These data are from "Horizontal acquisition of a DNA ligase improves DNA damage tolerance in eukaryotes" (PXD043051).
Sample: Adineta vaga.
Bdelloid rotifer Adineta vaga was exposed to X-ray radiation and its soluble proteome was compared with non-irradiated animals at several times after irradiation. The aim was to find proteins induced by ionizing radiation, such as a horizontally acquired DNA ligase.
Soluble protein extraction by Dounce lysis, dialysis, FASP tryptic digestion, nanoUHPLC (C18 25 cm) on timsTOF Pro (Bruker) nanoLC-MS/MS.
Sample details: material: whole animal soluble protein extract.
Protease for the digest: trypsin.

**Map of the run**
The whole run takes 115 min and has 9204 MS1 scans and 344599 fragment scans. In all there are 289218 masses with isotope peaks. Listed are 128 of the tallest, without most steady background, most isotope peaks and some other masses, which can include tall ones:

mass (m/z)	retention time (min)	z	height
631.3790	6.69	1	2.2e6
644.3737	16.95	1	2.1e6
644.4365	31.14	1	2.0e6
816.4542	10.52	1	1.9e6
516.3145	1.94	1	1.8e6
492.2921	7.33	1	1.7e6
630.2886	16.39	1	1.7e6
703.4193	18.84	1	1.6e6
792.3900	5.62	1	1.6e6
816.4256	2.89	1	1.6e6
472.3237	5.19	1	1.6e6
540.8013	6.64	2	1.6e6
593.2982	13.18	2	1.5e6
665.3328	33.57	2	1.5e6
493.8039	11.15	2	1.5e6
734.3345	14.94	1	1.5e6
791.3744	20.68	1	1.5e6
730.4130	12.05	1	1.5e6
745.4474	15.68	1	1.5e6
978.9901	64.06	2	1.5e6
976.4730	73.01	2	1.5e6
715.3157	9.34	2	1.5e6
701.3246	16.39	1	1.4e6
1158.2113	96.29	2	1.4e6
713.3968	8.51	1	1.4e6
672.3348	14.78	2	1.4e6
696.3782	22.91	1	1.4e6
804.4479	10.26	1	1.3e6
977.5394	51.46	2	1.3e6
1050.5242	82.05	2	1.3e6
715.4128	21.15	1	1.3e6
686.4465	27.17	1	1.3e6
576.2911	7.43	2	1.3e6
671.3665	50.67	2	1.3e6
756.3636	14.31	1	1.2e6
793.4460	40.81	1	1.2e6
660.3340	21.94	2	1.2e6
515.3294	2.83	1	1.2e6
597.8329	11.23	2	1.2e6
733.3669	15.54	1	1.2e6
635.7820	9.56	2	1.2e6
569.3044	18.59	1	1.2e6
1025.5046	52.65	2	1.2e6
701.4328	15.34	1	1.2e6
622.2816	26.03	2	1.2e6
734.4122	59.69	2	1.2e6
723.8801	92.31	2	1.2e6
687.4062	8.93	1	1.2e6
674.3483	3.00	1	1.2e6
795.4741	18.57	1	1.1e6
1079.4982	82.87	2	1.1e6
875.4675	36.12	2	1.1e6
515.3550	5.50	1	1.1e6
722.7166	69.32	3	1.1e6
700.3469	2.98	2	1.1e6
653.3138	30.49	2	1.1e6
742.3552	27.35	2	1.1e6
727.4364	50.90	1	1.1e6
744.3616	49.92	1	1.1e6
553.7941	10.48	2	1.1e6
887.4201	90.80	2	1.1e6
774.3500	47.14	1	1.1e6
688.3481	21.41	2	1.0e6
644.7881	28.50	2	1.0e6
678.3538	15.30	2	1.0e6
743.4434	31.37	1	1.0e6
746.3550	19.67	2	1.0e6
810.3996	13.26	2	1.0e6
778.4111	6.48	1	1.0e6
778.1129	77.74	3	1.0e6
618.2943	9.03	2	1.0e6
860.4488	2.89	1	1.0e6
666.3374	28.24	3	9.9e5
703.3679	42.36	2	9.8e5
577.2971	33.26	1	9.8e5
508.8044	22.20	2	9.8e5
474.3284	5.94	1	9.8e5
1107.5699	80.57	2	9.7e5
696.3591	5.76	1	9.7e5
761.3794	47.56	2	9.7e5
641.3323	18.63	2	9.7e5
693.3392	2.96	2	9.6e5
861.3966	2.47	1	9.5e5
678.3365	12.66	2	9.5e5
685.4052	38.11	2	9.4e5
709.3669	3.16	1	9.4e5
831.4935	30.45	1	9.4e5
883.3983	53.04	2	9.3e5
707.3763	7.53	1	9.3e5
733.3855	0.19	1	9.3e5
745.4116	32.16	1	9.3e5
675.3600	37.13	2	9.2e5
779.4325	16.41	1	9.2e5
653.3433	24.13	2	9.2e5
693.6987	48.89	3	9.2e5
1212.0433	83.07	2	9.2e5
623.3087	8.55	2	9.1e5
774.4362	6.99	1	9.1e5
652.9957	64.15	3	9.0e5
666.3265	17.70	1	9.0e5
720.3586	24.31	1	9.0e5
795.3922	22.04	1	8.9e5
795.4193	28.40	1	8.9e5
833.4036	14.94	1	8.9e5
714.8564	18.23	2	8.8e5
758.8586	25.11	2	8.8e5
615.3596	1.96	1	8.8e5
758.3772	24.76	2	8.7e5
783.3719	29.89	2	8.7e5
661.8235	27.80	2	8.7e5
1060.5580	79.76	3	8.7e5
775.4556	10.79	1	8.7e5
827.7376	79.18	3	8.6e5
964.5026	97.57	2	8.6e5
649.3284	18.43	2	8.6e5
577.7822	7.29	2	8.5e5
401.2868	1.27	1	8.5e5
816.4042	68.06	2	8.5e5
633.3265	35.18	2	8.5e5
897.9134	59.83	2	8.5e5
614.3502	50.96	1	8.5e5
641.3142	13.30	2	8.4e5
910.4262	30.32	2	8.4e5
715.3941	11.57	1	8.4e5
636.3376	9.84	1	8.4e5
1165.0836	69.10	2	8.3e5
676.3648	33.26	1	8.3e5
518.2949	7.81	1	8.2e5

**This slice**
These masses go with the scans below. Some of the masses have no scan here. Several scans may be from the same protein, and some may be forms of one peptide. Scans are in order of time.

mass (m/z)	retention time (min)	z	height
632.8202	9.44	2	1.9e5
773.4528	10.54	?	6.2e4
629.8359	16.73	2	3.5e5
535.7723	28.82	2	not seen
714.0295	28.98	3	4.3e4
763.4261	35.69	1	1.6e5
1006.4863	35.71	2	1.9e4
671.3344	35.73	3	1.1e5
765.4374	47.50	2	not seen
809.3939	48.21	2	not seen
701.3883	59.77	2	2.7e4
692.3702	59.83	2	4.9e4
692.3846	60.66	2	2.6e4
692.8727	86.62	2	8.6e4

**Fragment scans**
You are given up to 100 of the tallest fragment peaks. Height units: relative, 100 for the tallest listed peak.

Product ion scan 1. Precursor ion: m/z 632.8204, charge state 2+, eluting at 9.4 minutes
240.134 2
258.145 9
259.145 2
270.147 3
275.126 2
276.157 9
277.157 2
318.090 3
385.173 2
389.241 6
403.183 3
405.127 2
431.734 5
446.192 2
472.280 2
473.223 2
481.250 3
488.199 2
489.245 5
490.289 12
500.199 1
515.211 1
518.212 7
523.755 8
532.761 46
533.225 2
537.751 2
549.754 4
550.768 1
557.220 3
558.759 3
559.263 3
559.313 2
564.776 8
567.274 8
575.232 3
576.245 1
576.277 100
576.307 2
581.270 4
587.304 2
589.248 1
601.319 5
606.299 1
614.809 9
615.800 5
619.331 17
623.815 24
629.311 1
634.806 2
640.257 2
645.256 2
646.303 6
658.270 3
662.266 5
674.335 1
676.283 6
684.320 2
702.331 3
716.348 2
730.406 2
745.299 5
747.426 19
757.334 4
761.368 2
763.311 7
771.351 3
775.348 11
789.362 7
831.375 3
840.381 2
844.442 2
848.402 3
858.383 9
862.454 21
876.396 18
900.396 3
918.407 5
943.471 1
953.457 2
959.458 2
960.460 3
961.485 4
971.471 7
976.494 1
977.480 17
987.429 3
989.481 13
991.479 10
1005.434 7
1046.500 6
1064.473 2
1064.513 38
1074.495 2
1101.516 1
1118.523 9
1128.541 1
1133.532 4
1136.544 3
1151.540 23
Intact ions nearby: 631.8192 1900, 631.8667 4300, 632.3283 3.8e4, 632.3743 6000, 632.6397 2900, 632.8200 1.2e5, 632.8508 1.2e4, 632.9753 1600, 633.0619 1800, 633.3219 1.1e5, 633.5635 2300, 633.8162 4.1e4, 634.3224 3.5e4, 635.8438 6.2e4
Hits:
1. LSSDDKETIEK (secure)
Protein: Uncharacterized protein (EDS130_LOCUS7550, A0A816DKD6, Adineta ricciae)
Ions assigned: 258.15 -> y2-H2O; 270.15 -> b3-H2O; 276.16 -> y2; 385.17 -> b4-H2O; 389.24 -> y3; 403.18 -> b4; 405.13 -> int(SSDD); 431.73 -> y7++; 446.19 -> int(SDDK); 472.28 -> y4-H2O; 473.22 -> int(ETIE); 488.20 -> int(DDKE); 489.25 -> y8++; 490.29 -> y4; 500.20 -> b5-H2O; 518.21 -> b5; 523.76 -> y9-H2O++; 532.76 -> y9++; 567.27 -> y10-H2O++; 576.28 -> y10++; 601.32 -> y5-H2O; 619.33 -> y5; 623.82 -> precursor-H2O++; 646.30 -> b6; 730.41 -> y6-NH3; 747.43 -> y6; 757.33 -> b7-H2O; 775.35 -> b7; 844.44 -> y7-H2O; 848.40 -> a8; 858.38 -> b8-H2O; 862.45 -> y7; 876.40 -> b8; 960.46 -> y8-NH3; 961.49 -> a9; 971.47 -> b9-H2O; 977.48 -> y8; 989.48 -> b9; 1046.50 -> y9-H2O; 1064.51 -> y9; 1118.52 -> b10; 1133.53 -> y10-H2O; 1151.54 -> y10

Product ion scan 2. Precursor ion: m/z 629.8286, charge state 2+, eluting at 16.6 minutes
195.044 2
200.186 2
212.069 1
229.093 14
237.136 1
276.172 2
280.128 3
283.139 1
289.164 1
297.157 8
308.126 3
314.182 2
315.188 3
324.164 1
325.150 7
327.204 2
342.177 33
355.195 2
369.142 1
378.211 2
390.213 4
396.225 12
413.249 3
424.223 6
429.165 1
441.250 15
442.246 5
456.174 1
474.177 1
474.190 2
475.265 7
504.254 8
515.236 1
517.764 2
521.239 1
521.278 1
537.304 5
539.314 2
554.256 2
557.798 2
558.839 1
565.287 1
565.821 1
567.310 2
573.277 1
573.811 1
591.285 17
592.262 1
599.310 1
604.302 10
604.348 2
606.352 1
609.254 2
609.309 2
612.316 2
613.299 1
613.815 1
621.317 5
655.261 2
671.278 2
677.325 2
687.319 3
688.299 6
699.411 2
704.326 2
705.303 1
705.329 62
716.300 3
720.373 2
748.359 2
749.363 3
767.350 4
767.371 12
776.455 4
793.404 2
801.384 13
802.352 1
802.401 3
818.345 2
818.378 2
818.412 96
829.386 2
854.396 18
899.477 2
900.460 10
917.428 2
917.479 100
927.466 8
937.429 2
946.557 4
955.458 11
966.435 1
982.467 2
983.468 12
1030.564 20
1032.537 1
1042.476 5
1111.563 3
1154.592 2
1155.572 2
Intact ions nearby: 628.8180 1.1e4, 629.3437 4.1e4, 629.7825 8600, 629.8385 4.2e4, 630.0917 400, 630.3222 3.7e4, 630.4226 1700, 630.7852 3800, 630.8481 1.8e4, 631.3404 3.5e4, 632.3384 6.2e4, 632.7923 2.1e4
Hits:
1. NNIVINSNTNR (secure)
Protein: Uncharacterized protein (EDS130_LOCUS7550, A0A816DKD6, Adineta ricciae)
Ions assigned: 212.07 -> b2-NH3; 229.09 -> b2; 289.16 -> y2; 314.18 -> a3; 324.16 -> b3-H2O; 325.15 -> b3-NH3; 327.20 -> int(NIV); 342.18 -> b3; 390.21 -> y3; 413.25 -> a4; 424.22 -> b4-NH3; 441.25 -> b4; 504.25 -> y4; 537.30 -> b5-NH3; 573.28 -> y5-H2O; 591.29 -> y5; 621.32 -> precursor-NH3++; 687.32 -> y6-H2O; 688.30 -> y6-NH3; 705.33 -> y6; 801.38 -> y7-NH3; 818.41 -> y7; 899.48 -> y8-H2O; 900.46 -> y8-NH3; 917.48 -> y8; 1030.56 -> y9

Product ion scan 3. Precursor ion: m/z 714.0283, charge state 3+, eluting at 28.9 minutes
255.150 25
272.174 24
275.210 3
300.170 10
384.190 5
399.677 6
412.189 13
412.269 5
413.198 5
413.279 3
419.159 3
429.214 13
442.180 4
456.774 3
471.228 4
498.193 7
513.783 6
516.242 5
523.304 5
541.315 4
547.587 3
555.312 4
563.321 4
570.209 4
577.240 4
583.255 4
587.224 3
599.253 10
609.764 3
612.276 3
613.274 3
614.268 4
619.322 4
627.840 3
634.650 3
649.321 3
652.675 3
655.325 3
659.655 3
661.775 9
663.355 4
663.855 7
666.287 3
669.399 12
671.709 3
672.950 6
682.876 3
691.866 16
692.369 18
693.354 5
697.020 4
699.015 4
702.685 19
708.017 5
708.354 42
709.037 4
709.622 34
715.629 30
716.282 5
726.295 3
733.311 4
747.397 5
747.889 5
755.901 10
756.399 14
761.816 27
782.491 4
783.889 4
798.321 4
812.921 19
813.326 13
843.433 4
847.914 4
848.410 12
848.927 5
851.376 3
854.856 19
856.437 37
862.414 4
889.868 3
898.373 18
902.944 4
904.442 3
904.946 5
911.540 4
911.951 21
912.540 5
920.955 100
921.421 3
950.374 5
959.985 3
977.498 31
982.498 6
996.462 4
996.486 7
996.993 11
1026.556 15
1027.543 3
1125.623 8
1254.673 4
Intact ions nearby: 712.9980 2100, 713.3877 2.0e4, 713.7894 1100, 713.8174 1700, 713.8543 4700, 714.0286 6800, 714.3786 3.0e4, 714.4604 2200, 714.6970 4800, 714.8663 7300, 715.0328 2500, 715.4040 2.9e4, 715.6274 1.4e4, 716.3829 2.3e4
Hits: none found

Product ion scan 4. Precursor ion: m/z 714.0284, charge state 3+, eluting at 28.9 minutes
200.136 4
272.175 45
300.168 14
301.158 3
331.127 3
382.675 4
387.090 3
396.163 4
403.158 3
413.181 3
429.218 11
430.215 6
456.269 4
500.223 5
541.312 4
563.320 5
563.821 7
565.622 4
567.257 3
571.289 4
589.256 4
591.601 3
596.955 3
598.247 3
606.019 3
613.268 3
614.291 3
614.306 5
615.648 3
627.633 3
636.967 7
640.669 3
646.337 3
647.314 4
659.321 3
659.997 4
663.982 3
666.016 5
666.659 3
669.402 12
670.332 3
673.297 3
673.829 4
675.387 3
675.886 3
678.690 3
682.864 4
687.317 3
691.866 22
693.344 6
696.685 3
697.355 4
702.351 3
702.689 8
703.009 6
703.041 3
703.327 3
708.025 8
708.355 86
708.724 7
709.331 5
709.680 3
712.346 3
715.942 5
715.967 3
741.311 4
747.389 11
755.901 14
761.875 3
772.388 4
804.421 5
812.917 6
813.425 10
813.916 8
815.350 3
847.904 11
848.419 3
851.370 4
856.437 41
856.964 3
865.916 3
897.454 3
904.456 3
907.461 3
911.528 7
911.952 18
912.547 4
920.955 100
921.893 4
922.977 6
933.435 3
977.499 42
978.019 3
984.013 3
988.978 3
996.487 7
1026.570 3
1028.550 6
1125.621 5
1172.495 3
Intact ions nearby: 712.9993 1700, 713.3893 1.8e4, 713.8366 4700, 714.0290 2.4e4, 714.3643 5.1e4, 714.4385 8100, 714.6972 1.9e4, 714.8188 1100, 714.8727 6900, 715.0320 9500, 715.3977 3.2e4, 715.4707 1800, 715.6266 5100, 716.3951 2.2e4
Hits: no confident match

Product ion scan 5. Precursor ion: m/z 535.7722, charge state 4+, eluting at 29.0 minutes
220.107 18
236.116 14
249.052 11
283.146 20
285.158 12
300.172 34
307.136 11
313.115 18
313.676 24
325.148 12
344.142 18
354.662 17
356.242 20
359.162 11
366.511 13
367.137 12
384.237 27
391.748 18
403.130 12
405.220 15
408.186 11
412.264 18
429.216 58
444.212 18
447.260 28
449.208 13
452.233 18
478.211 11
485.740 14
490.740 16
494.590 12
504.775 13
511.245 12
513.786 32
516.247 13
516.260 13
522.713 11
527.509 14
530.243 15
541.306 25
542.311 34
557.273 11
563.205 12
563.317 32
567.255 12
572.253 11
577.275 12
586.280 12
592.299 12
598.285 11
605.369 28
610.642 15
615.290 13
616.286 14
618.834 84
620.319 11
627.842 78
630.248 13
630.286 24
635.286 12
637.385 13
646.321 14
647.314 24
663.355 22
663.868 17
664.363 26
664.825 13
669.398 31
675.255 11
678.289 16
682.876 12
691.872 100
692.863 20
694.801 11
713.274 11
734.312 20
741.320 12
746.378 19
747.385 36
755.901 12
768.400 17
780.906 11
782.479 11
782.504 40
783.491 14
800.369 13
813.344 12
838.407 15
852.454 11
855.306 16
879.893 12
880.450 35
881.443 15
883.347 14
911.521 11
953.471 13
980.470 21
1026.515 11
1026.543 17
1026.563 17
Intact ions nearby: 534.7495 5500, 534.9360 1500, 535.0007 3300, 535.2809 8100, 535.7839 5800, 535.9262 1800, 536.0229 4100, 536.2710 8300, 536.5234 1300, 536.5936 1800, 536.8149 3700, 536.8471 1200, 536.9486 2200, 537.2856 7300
Hits: unassigned

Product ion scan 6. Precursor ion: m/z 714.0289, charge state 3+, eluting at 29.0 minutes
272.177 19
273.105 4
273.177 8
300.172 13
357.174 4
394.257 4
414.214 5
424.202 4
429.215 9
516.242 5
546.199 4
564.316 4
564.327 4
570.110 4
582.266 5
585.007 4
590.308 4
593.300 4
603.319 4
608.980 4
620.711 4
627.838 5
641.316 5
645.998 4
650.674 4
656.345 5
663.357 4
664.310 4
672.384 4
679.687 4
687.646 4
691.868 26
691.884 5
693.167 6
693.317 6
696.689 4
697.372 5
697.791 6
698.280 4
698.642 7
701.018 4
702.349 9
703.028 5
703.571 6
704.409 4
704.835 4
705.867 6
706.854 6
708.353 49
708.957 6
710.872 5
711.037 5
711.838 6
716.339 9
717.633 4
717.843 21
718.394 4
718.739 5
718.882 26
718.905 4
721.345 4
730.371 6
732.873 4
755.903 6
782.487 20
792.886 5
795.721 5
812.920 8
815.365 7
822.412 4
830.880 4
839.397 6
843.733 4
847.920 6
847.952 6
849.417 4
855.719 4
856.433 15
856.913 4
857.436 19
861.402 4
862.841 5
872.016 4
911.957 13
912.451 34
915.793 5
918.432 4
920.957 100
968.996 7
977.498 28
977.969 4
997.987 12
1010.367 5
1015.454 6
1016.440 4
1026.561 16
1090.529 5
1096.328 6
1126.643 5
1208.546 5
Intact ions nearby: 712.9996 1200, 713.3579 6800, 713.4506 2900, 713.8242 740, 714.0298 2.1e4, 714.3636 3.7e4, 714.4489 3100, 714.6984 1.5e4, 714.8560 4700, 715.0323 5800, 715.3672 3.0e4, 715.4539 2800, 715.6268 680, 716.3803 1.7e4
Hits:
1. WLESNQGAEVDELKD(+14.02)HKK (favoured)
2. WLESNQGAEVDELK(+14.02)DHKK (outside chance)
3. WLESNQGAEVDELKDHK(+14.02)K (outside chance)
Protein: Uncharacterized protein (EDS130_LOCUS7550, A0A816DKD6, Adineta ricciae)
Ions assigned for the leading candidate: 272.18 -> a2; 300.17 -> b2; 357.17 -> int(GAEV); 394.26 -> y3-H2O; 429.22 -> b3; 516.24 -> b4; 627.84 -> y10++; 663.36 -> y11++; 691.87 -> y12++; 708.35 -> precursor-NH3+++; 755.90 -> y13++; 782.49 -> y6; 812.92 -> y14++; 815.37 -> b7; 847.92 -> y15-NH3++; 856.43 -> y15++; 911.96 -> y16-H2O++; 912.45 -> y16-NH3++; 920.96 -> y16++; 969.00 -> y17-NH3++; 977.50 -> y17++; 1015.45 -> b9; 1026.56 -> y8

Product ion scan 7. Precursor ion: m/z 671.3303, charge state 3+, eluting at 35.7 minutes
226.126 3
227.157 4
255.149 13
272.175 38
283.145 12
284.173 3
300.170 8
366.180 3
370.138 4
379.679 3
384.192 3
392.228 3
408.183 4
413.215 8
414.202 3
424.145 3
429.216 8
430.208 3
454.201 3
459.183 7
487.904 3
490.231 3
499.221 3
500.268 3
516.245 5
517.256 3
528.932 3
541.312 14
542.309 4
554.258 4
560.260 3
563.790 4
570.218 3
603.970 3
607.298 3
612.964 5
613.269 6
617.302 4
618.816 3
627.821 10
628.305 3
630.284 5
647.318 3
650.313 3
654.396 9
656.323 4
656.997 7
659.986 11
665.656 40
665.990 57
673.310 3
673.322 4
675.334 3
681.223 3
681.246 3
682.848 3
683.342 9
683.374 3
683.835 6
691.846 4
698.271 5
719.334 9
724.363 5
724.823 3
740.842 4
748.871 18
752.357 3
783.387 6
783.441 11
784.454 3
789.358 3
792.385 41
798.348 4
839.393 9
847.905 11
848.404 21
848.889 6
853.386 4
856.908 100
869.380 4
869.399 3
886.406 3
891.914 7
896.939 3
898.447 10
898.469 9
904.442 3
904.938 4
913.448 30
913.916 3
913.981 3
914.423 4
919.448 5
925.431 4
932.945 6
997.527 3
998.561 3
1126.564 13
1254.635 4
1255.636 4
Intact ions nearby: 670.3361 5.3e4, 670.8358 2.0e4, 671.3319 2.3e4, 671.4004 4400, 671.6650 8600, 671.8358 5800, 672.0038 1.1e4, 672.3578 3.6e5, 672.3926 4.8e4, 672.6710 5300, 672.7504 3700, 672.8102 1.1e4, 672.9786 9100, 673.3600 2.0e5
Hits: unknown

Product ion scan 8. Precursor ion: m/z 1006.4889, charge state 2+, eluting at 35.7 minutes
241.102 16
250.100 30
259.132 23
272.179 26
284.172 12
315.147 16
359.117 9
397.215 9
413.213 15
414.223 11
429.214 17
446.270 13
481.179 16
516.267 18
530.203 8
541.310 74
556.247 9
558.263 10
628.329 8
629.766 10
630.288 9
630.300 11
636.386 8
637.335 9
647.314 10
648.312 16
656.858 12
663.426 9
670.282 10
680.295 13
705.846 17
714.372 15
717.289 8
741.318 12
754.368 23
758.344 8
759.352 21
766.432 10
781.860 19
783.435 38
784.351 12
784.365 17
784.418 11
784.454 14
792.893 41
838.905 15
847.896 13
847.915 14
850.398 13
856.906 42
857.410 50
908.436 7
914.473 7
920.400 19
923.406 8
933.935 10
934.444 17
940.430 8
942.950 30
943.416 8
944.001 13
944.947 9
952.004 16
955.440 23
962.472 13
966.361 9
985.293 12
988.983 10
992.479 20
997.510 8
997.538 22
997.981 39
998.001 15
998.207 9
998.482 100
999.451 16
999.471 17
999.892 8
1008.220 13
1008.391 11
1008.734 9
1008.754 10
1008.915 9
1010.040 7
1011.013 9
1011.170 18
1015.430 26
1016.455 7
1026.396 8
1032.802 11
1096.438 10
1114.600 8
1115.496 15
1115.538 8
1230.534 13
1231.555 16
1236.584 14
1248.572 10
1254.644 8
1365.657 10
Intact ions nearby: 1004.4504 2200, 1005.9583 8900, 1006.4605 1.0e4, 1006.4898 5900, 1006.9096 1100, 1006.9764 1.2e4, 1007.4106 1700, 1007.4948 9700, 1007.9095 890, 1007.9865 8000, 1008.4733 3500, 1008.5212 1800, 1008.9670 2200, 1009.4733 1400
Hits: unknown

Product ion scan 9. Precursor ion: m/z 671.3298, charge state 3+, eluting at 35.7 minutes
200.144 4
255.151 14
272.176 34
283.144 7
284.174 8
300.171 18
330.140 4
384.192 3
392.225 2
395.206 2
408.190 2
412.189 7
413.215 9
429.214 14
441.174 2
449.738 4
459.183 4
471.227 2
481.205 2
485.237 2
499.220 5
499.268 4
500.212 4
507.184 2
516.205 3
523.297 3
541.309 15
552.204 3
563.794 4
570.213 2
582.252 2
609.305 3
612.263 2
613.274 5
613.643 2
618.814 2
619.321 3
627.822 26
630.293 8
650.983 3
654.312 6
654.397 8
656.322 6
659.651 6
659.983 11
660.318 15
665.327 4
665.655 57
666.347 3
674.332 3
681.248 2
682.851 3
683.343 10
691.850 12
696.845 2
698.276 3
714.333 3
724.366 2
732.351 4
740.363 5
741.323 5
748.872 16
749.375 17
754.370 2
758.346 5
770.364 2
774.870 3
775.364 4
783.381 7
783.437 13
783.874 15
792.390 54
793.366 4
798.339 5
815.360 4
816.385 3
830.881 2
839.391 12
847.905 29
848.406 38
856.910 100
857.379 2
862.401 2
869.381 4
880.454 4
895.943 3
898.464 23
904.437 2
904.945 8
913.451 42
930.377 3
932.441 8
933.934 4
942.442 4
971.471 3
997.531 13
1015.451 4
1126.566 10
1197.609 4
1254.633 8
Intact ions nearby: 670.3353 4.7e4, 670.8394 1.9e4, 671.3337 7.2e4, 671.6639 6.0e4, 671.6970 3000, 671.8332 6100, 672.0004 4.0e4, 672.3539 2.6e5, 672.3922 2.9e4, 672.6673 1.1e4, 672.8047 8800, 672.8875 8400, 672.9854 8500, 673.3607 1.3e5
Hits: no confident match

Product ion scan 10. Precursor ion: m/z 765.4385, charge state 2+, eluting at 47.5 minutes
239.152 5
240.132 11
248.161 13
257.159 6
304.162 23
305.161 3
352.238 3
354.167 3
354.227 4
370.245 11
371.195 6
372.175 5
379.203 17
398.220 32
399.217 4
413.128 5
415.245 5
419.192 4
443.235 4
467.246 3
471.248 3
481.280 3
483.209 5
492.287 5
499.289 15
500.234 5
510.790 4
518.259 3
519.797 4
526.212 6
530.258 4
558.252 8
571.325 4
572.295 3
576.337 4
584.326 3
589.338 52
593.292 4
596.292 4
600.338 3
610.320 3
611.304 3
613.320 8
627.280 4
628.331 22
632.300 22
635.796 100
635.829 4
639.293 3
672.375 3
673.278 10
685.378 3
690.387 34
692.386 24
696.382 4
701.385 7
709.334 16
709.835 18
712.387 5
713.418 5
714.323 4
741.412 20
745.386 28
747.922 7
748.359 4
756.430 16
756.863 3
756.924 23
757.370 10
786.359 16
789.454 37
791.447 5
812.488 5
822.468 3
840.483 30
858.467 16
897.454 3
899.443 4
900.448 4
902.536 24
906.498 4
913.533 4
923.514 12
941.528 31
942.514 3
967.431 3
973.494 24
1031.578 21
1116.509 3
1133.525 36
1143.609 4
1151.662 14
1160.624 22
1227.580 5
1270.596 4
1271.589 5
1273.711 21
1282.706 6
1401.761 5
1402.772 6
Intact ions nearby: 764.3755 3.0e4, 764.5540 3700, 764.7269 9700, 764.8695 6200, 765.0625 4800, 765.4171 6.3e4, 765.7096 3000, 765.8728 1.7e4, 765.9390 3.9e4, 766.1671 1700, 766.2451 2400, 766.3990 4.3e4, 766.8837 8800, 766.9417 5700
Hits:
1. KQLEEIVTPIMTK (secure)
Protein: Uncharacterized protein (EDS130_LOCUS7550, A0A816DKD6, Adineta ricciae)
Ions assigned: 239.15 -> b2-H2O; 240.13 -> b2-NH3; 248.16 -> y2; 257.16 -> b2; 352.24 -> b3-H2O; 354.17 -> int(LEE-H2O); 370.25 -> b3; 371.20 -> int(QLE); 372.18 -> int(LEE); 379.20 -> y3; 443.24 -> int(TPIM); 471.25 -> int(EEIV); 481.28 -> b4-H2O; 492.29 -> y4; 499.29 -> b4; 500.23 -> int(QLEE); 510.79 -> b9-H2O++; 519.80 -> b9++; 571.33 -> y5-H2O; 572.30 -> y10-NH3++; 576.34 -> b10++; 589.34 -> y5; 600.34 -> a5; 610.32 -> b5-H2O; 611.30 -> b5-NH3; 628.33 -> b5; 672.38 -> y6-H2O; 690.39 -> y6; 692.39 -> b12++; 701.39 -> y12++; 713.42 -> a6; 741.41 -> b6; 756.43 -> precursor-H2O++; 756.92 -> precursor-NH3++; 789.45 -> y7; 812.49 -> a7; 822.47 -> b7-H2O; 840.48 -> b7; 902.54 -> y8; 913.53 -> a8; 923.51 -> b8-H2O; 941.53 -> b8; 1031.58 -> y9; 1143.61 -> y10-NH3; 1151.66 -> b10; 1160.62 -> y10; 1273.71 -> y11; 1282.71 -> b11; 1401.76 -> y12; 1402.77 -> y12 M+1

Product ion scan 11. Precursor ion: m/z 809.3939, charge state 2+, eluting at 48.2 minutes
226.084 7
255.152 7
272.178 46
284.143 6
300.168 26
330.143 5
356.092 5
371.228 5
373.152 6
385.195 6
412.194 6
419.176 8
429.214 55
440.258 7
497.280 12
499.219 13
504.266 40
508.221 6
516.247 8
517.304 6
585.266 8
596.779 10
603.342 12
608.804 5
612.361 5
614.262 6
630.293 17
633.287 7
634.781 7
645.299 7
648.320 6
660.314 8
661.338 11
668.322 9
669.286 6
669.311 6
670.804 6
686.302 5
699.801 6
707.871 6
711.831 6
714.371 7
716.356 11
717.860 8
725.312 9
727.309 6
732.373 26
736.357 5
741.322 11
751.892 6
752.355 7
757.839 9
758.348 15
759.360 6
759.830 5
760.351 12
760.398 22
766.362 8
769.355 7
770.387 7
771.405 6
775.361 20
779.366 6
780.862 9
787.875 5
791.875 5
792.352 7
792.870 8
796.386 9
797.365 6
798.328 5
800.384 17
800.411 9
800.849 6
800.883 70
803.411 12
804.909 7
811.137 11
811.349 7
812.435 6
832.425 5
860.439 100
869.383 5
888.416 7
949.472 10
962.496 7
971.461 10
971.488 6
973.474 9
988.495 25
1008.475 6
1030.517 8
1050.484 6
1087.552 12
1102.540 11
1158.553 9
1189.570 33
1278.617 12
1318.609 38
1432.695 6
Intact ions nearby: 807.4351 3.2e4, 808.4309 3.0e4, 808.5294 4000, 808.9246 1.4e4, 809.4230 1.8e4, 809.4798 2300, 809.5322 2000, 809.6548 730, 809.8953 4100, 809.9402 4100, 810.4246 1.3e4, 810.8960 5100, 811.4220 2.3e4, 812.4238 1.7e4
Hits:
1. WLESNQGAEVDELK (secure)
Protein: Uncharacterized protein (EDS130_LOCUS7550, A0A816DKD6, Adineta ricciae)
Ions assigned: 272.18 -> a2; 300.17 -> b2; 330.14 -> int(SNQ); 371.23 -> y3-H2O; 429.21 -> b3; 504.27 -> y4; 516.25 -> b4; 603.34 -> y5; 630.29 -> b5; 714.37 -> y6-H2O; 716.36 -> y13++; 732.37 -> y6; 741.32 -> b6-NH3; 758.35 -> b6; 797.37 -> b7-H2O; 800.38 -> precursor-H2O++; 800.88 -> precursor-NH3++; 803.41 -> y7; 860.44 -> y8; 869.38 -> b8-NH3; 971.46 -> y9-NH3; 988.50 -> y9; 1102.54 -> y10; 1189.57 -> y11; 1318.61 -> y12

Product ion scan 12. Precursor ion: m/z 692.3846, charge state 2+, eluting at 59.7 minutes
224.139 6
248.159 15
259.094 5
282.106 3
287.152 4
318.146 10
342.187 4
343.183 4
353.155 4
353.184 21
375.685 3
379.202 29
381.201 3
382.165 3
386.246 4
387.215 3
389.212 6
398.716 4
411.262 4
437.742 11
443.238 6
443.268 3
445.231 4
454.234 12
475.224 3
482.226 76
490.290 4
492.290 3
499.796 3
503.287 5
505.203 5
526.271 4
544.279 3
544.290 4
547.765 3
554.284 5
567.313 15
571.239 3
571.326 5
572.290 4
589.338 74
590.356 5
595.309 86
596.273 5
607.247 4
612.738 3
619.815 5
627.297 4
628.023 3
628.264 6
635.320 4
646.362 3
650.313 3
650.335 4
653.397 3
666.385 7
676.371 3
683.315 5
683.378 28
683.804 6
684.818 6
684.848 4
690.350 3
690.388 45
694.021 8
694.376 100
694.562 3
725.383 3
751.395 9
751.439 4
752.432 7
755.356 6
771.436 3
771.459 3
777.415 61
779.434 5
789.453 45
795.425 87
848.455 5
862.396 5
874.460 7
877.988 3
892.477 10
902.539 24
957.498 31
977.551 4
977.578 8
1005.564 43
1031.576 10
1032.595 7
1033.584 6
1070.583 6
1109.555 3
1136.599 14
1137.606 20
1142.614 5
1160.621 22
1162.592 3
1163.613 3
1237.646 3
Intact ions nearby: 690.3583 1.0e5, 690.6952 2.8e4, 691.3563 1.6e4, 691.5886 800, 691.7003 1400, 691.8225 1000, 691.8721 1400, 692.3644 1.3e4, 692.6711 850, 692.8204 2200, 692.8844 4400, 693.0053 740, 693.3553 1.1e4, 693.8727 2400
Hits: unassigned

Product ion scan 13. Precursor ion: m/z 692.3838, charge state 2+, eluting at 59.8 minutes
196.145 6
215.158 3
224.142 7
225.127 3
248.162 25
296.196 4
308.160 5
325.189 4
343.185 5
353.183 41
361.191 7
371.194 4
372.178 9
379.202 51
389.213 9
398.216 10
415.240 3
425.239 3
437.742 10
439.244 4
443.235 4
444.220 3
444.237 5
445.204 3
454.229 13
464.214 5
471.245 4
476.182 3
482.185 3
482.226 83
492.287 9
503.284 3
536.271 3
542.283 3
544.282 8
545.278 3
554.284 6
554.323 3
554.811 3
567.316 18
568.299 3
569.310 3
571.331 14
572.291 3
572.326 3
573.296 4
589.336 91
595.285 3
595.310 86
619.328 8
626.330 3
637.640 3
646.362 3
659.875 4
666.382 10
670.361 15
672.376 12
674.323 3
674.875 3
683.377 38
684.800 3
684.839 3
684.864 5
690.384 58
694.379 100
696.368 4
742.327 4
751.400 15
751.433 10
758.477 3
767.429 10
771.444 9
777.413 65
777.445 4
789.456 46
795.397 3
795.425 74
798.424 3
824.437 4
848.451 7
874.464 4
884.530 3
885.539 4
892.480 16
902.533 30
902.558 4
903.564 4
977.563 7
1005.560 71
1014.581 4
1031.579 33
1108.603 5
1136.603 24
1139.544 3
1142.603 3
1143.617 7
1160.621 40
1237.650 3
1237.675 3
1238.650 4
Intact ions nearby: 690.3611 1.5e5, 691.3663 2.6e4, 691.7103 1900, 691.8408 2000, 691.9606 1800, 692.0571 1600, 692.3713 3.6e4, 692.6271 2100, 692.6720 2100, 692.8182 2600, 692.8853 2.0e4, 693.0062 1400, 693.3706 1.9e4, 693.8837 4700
Hits: no reliable match

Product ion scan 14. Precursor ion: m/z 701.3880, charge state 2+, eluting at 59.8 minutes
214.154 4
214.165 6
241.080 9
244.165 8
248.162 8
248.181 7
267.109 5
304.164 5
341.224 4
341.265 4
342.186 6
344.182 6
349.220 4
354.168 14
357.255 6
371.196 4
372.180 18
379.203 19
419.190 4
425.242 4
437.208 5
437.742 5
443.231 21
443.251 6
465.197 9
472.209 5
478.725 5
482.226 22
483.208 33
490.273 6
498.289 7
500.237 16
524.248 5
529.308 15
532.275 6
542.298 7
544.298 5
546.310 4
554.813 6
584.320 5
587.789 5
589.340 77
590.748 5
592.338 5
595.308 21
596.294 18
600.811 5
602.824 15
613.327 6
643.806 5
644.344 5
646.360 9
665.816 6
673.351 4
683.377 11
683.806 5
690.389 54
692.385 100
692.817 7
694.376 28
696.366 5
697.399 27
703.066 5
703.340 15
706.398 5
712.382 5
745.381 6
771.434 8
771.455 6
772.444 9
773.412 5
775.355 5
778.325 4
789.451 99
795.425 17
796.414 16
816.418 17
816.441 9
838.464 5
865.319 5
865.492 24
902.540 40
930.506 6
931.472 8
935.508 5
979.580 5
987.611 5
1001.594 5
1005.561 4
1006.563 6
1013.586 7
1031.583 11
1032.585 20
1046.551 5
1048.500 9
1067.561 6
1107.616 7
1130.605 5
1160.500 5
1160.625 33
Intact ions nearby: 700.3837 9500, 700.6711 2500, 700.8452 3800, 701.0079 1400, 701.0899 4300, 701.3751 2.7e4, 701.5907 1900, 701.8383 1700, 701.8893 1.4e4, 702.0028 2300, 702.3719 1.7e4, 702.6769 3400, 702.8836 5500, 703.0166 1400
Against scan 10, this peptide measures about 128.10 Da lighter. Shared peaks include that scan's y2, y3, y5, y6, y7, y8, y9 and y10. Shifted by that mass: that scan's b4 to 371.20 (b3 here), b5 to 500.24 (b4 here), b7 to 712.38 (b6 here).
Hits:
1. QLEEIVTPIMTK (secure)
Protein: Uncharacterized protein (EDS130_LOCUS7550, A0A816DKD6, Adineta ricciae)
Ions assigned: 214.15 -> a2; 248.16 -> y2; 342.19 -> int(PIM); 354.17 -> b3-NH3; 371.20 -> b3; 372.18 -> int(LEE); 379.20 -> y3; 443.23 -> int(TPIM); 443.25 -> int(EIVT); 482.23 -> b4-H2O; 483.21 -> b4-NH3; 500.24 -> b4; 589.34 -> y5; 595.31 -> b5-H2O; 596.29 -> b5-NH3; 613.33 -> b5; 673.35 -> y6-NH3; 690.39 -> y6; 692.39 -> precursor-H2O++; 694.38 -> b6-H2O; 712.38 -> b6; 771.43 -> y7-H2O; 789.45 -> y7; 795.43 -> b7-H2O; 796.41 -> b7-NH3; 902.54 -> y8; 1005.56 -> b9-H2O; 1006.56 -> b9-NH3; 1013.59 -> y9-H2O; 1031.58 -> y9; 1160.63 -> y10

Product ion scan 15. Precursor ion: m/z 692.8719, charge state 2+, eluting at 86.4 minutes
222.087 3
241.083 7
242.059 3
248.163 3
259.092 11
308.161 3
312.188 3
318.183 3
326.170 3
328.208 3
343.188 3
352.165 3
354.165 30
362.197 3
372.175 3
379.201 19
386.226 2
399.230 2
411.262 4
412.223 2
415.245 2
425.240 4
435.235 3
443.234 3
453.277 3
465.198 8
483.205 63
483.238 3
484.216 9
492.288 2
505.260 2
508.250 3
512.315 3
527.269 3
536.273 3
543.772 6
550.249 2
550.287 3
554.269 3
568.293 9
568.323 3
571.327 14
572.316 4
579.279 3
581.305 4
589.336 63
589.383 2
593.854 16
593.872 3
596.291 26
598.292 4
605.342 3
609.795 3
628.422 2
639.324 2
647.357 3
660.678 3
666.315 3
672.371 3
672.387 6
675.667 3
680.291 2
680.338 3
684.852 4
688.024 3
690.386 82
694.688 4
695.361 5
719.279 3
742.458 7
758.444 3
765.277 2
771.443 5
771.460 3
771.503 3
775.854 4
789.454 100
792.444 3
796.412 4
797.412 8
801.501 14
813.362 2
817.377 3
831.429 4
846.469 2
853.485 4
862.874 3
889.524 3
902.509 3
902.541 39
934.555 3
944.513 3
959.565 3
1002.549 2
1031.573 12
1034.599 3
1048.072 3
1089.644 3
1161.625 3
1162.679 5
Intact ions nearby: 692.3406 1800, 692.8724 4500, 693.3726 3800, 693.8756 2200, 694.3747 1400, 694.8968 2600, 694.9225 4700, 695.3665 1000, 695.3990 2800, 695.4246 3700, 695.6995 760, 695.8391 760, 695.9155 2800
Against scan 14, the neutral mass is about 17.03 Da lighter. The peaks in common include scan 14's y2, y3, y5, y6, y7, y8 and y9. Moved by the same mass: that scan's b3 to 354.17, b4 to 483.21, b5 to 596.29, b6 to 695.36.
Hits:
1. (-17.03)-QLEEIVTPIMTK (secure)
Protein: Uncharacterized protein (EDS130_LOCUS7550, A0A816DKD6, Adineta ricciae)
Ions assigned: 241.08 -> int(EE-H2O); 248.16 -> y2; 259.09 -> int(EE); 326.17 -> a3; 354.17 -> b3; 372.18 -> int(LEE); 379.20 -> y3; 386.23 -> y7-H2O++; 411.26 -> int(IVTP); 443.23 -> int(TPIM); 465.20 -> b4-H2O; 483.21 -> b4; 492.29 -> y4; 571.33 -> y5-H2O; 572.32 -> y5-NH3; 589.34 -> y5; 596.29 -> b5; 672.37 -> y6-H2O; 690.39 -> y6; 695.36 -> b6; 771.44 -> y7-H2O; 789.45 -> y7; 796.41 -> b7; 902.54 -> y8; 1031.57 -> y9

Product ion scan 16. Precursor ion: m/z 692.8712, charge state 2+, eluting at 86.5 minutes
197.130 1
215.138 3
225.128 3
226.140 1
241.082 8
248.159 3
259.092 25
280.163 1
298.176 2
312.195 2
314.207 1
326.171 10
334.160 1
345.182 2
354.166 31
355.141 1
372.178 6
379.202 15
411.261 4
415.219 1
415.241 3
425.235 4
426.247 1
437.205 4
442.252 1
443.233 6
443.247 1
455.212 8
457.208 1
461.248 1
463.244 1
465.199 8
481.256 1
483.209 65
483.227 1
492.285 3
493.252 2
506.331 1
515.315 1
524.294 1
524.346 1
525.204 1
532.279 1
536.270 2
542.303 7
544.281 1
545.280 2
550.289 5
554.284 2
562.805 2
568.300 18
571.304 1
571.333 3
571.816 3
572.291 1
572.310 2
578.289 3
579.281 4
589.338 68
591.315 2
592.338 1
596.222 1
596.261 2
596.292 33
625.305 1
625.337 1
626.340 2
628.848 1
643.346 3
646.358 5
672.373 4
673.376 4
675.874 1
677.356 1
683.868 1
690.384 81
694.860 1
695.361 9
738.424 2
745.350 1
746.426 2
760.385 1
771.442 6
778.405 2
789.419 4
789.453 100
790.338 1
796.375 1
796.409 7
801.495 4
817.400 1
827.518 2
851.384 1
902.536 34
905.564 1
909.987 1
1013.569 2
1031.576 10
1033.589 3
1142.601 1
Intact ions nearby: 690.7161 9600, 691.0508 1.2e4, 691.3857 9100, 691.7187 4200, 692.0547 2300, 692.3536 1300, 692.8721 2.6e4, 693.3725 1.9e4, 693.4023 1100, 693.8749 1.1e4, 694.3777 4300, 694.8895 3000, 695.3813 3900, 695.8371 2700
Same precursor as scan 15 and at about the same time. The peaks in common include that scan's y2, y3, y4, y5, y6, y7, y8 and y9.
Hits:
1. (-17.03)-QLEEIVTPIMTK (secure)
Protein: Uncharacterized protein (EDS130_LOCUS7550, A0A816DKD6, Adineta ricciae)
Ions assigned: 197.13 -> a2; 241.08 -> int(EE-H2O); 248.16 -> y2; 259.09 -> int(EE); 280.16 -> int(VTP-H2O); 298.18 -> int(VTP); 314.21 -> int(IVT); 326.17 -> a3; 354.17 -> b3; 372.18 -> int(LEE); 379.20 -> y3; 411.26 -> int(IVTP); 443.23 -> int(TPIM); 443.25 -> int(EIVT); 455.21 -> a4; 465.20 -> b4-H2O; 483.21 -> b4; 492.29 -> y4; 568.30 -> a5; 572.31 -> y5-NH3; 589.34 -> y5; 596.29 -> b5; 628.85 -> y11-NH3++; 672.37 -> y6-H2O; 677.36 -> b6-H2O; 683.87 -> precursor-H2O++; 690.38 -> y6; 695.36 -> b6; 771.44 -> y7-H2O; 778.41 -> b7-H2O; 789.45 -> y7; 796.41 -> b7; 902.54 -> y8; 1013.57 -> y9-H2O; 1031.58 -> y9

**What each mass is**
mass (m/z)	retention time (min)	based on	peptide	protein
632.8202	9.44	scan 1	LSSDDKETIEK	Uncharacterized protein (A0A816DKD6)
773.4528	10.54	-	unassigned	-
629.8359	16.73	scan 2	NNIVINSNTNR	Uncharacterized protein (A0A816DKD6)
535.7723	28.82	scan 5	unassigned	-
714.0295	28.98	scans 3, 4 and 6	WLESNQGAEVDELKD(+14.02)HKK (site uncertain)	Uncharacterized protein (A0A816DKD6)
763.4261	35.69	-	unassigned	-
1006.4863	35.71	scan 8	unassigned	-
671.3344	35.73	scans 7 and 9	unassigned	-
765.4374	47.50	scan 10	KQLEEIVTPIMTK	Uncharacterized protein (A0A816DKD6)
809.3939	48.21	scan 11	WLESNQGAEVDELK	Uncharacterized protein (A0A816DKD6)
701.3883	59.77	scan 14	QLEEIVTPIMTK	Uncharacterized protein (A0A816DKD6)
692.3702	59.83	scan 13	unassigned	-
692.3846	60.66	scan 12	unassigned	-
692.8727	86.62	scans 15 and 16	(-17.03)-QLEEIVTPIMTK	Uncharacterized protein (A0A816DKD6)

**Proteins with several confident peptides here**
- Scans 1, 2, 6, 10, 11, 14, 15 and 16: 6 peptides of Uncharacterized protein (EDS130_LOCUS7550, A0A816DKD6, Adineta ricciae). These scans cover residues 523-533, 587-597 and 605-634 of its 663 residues.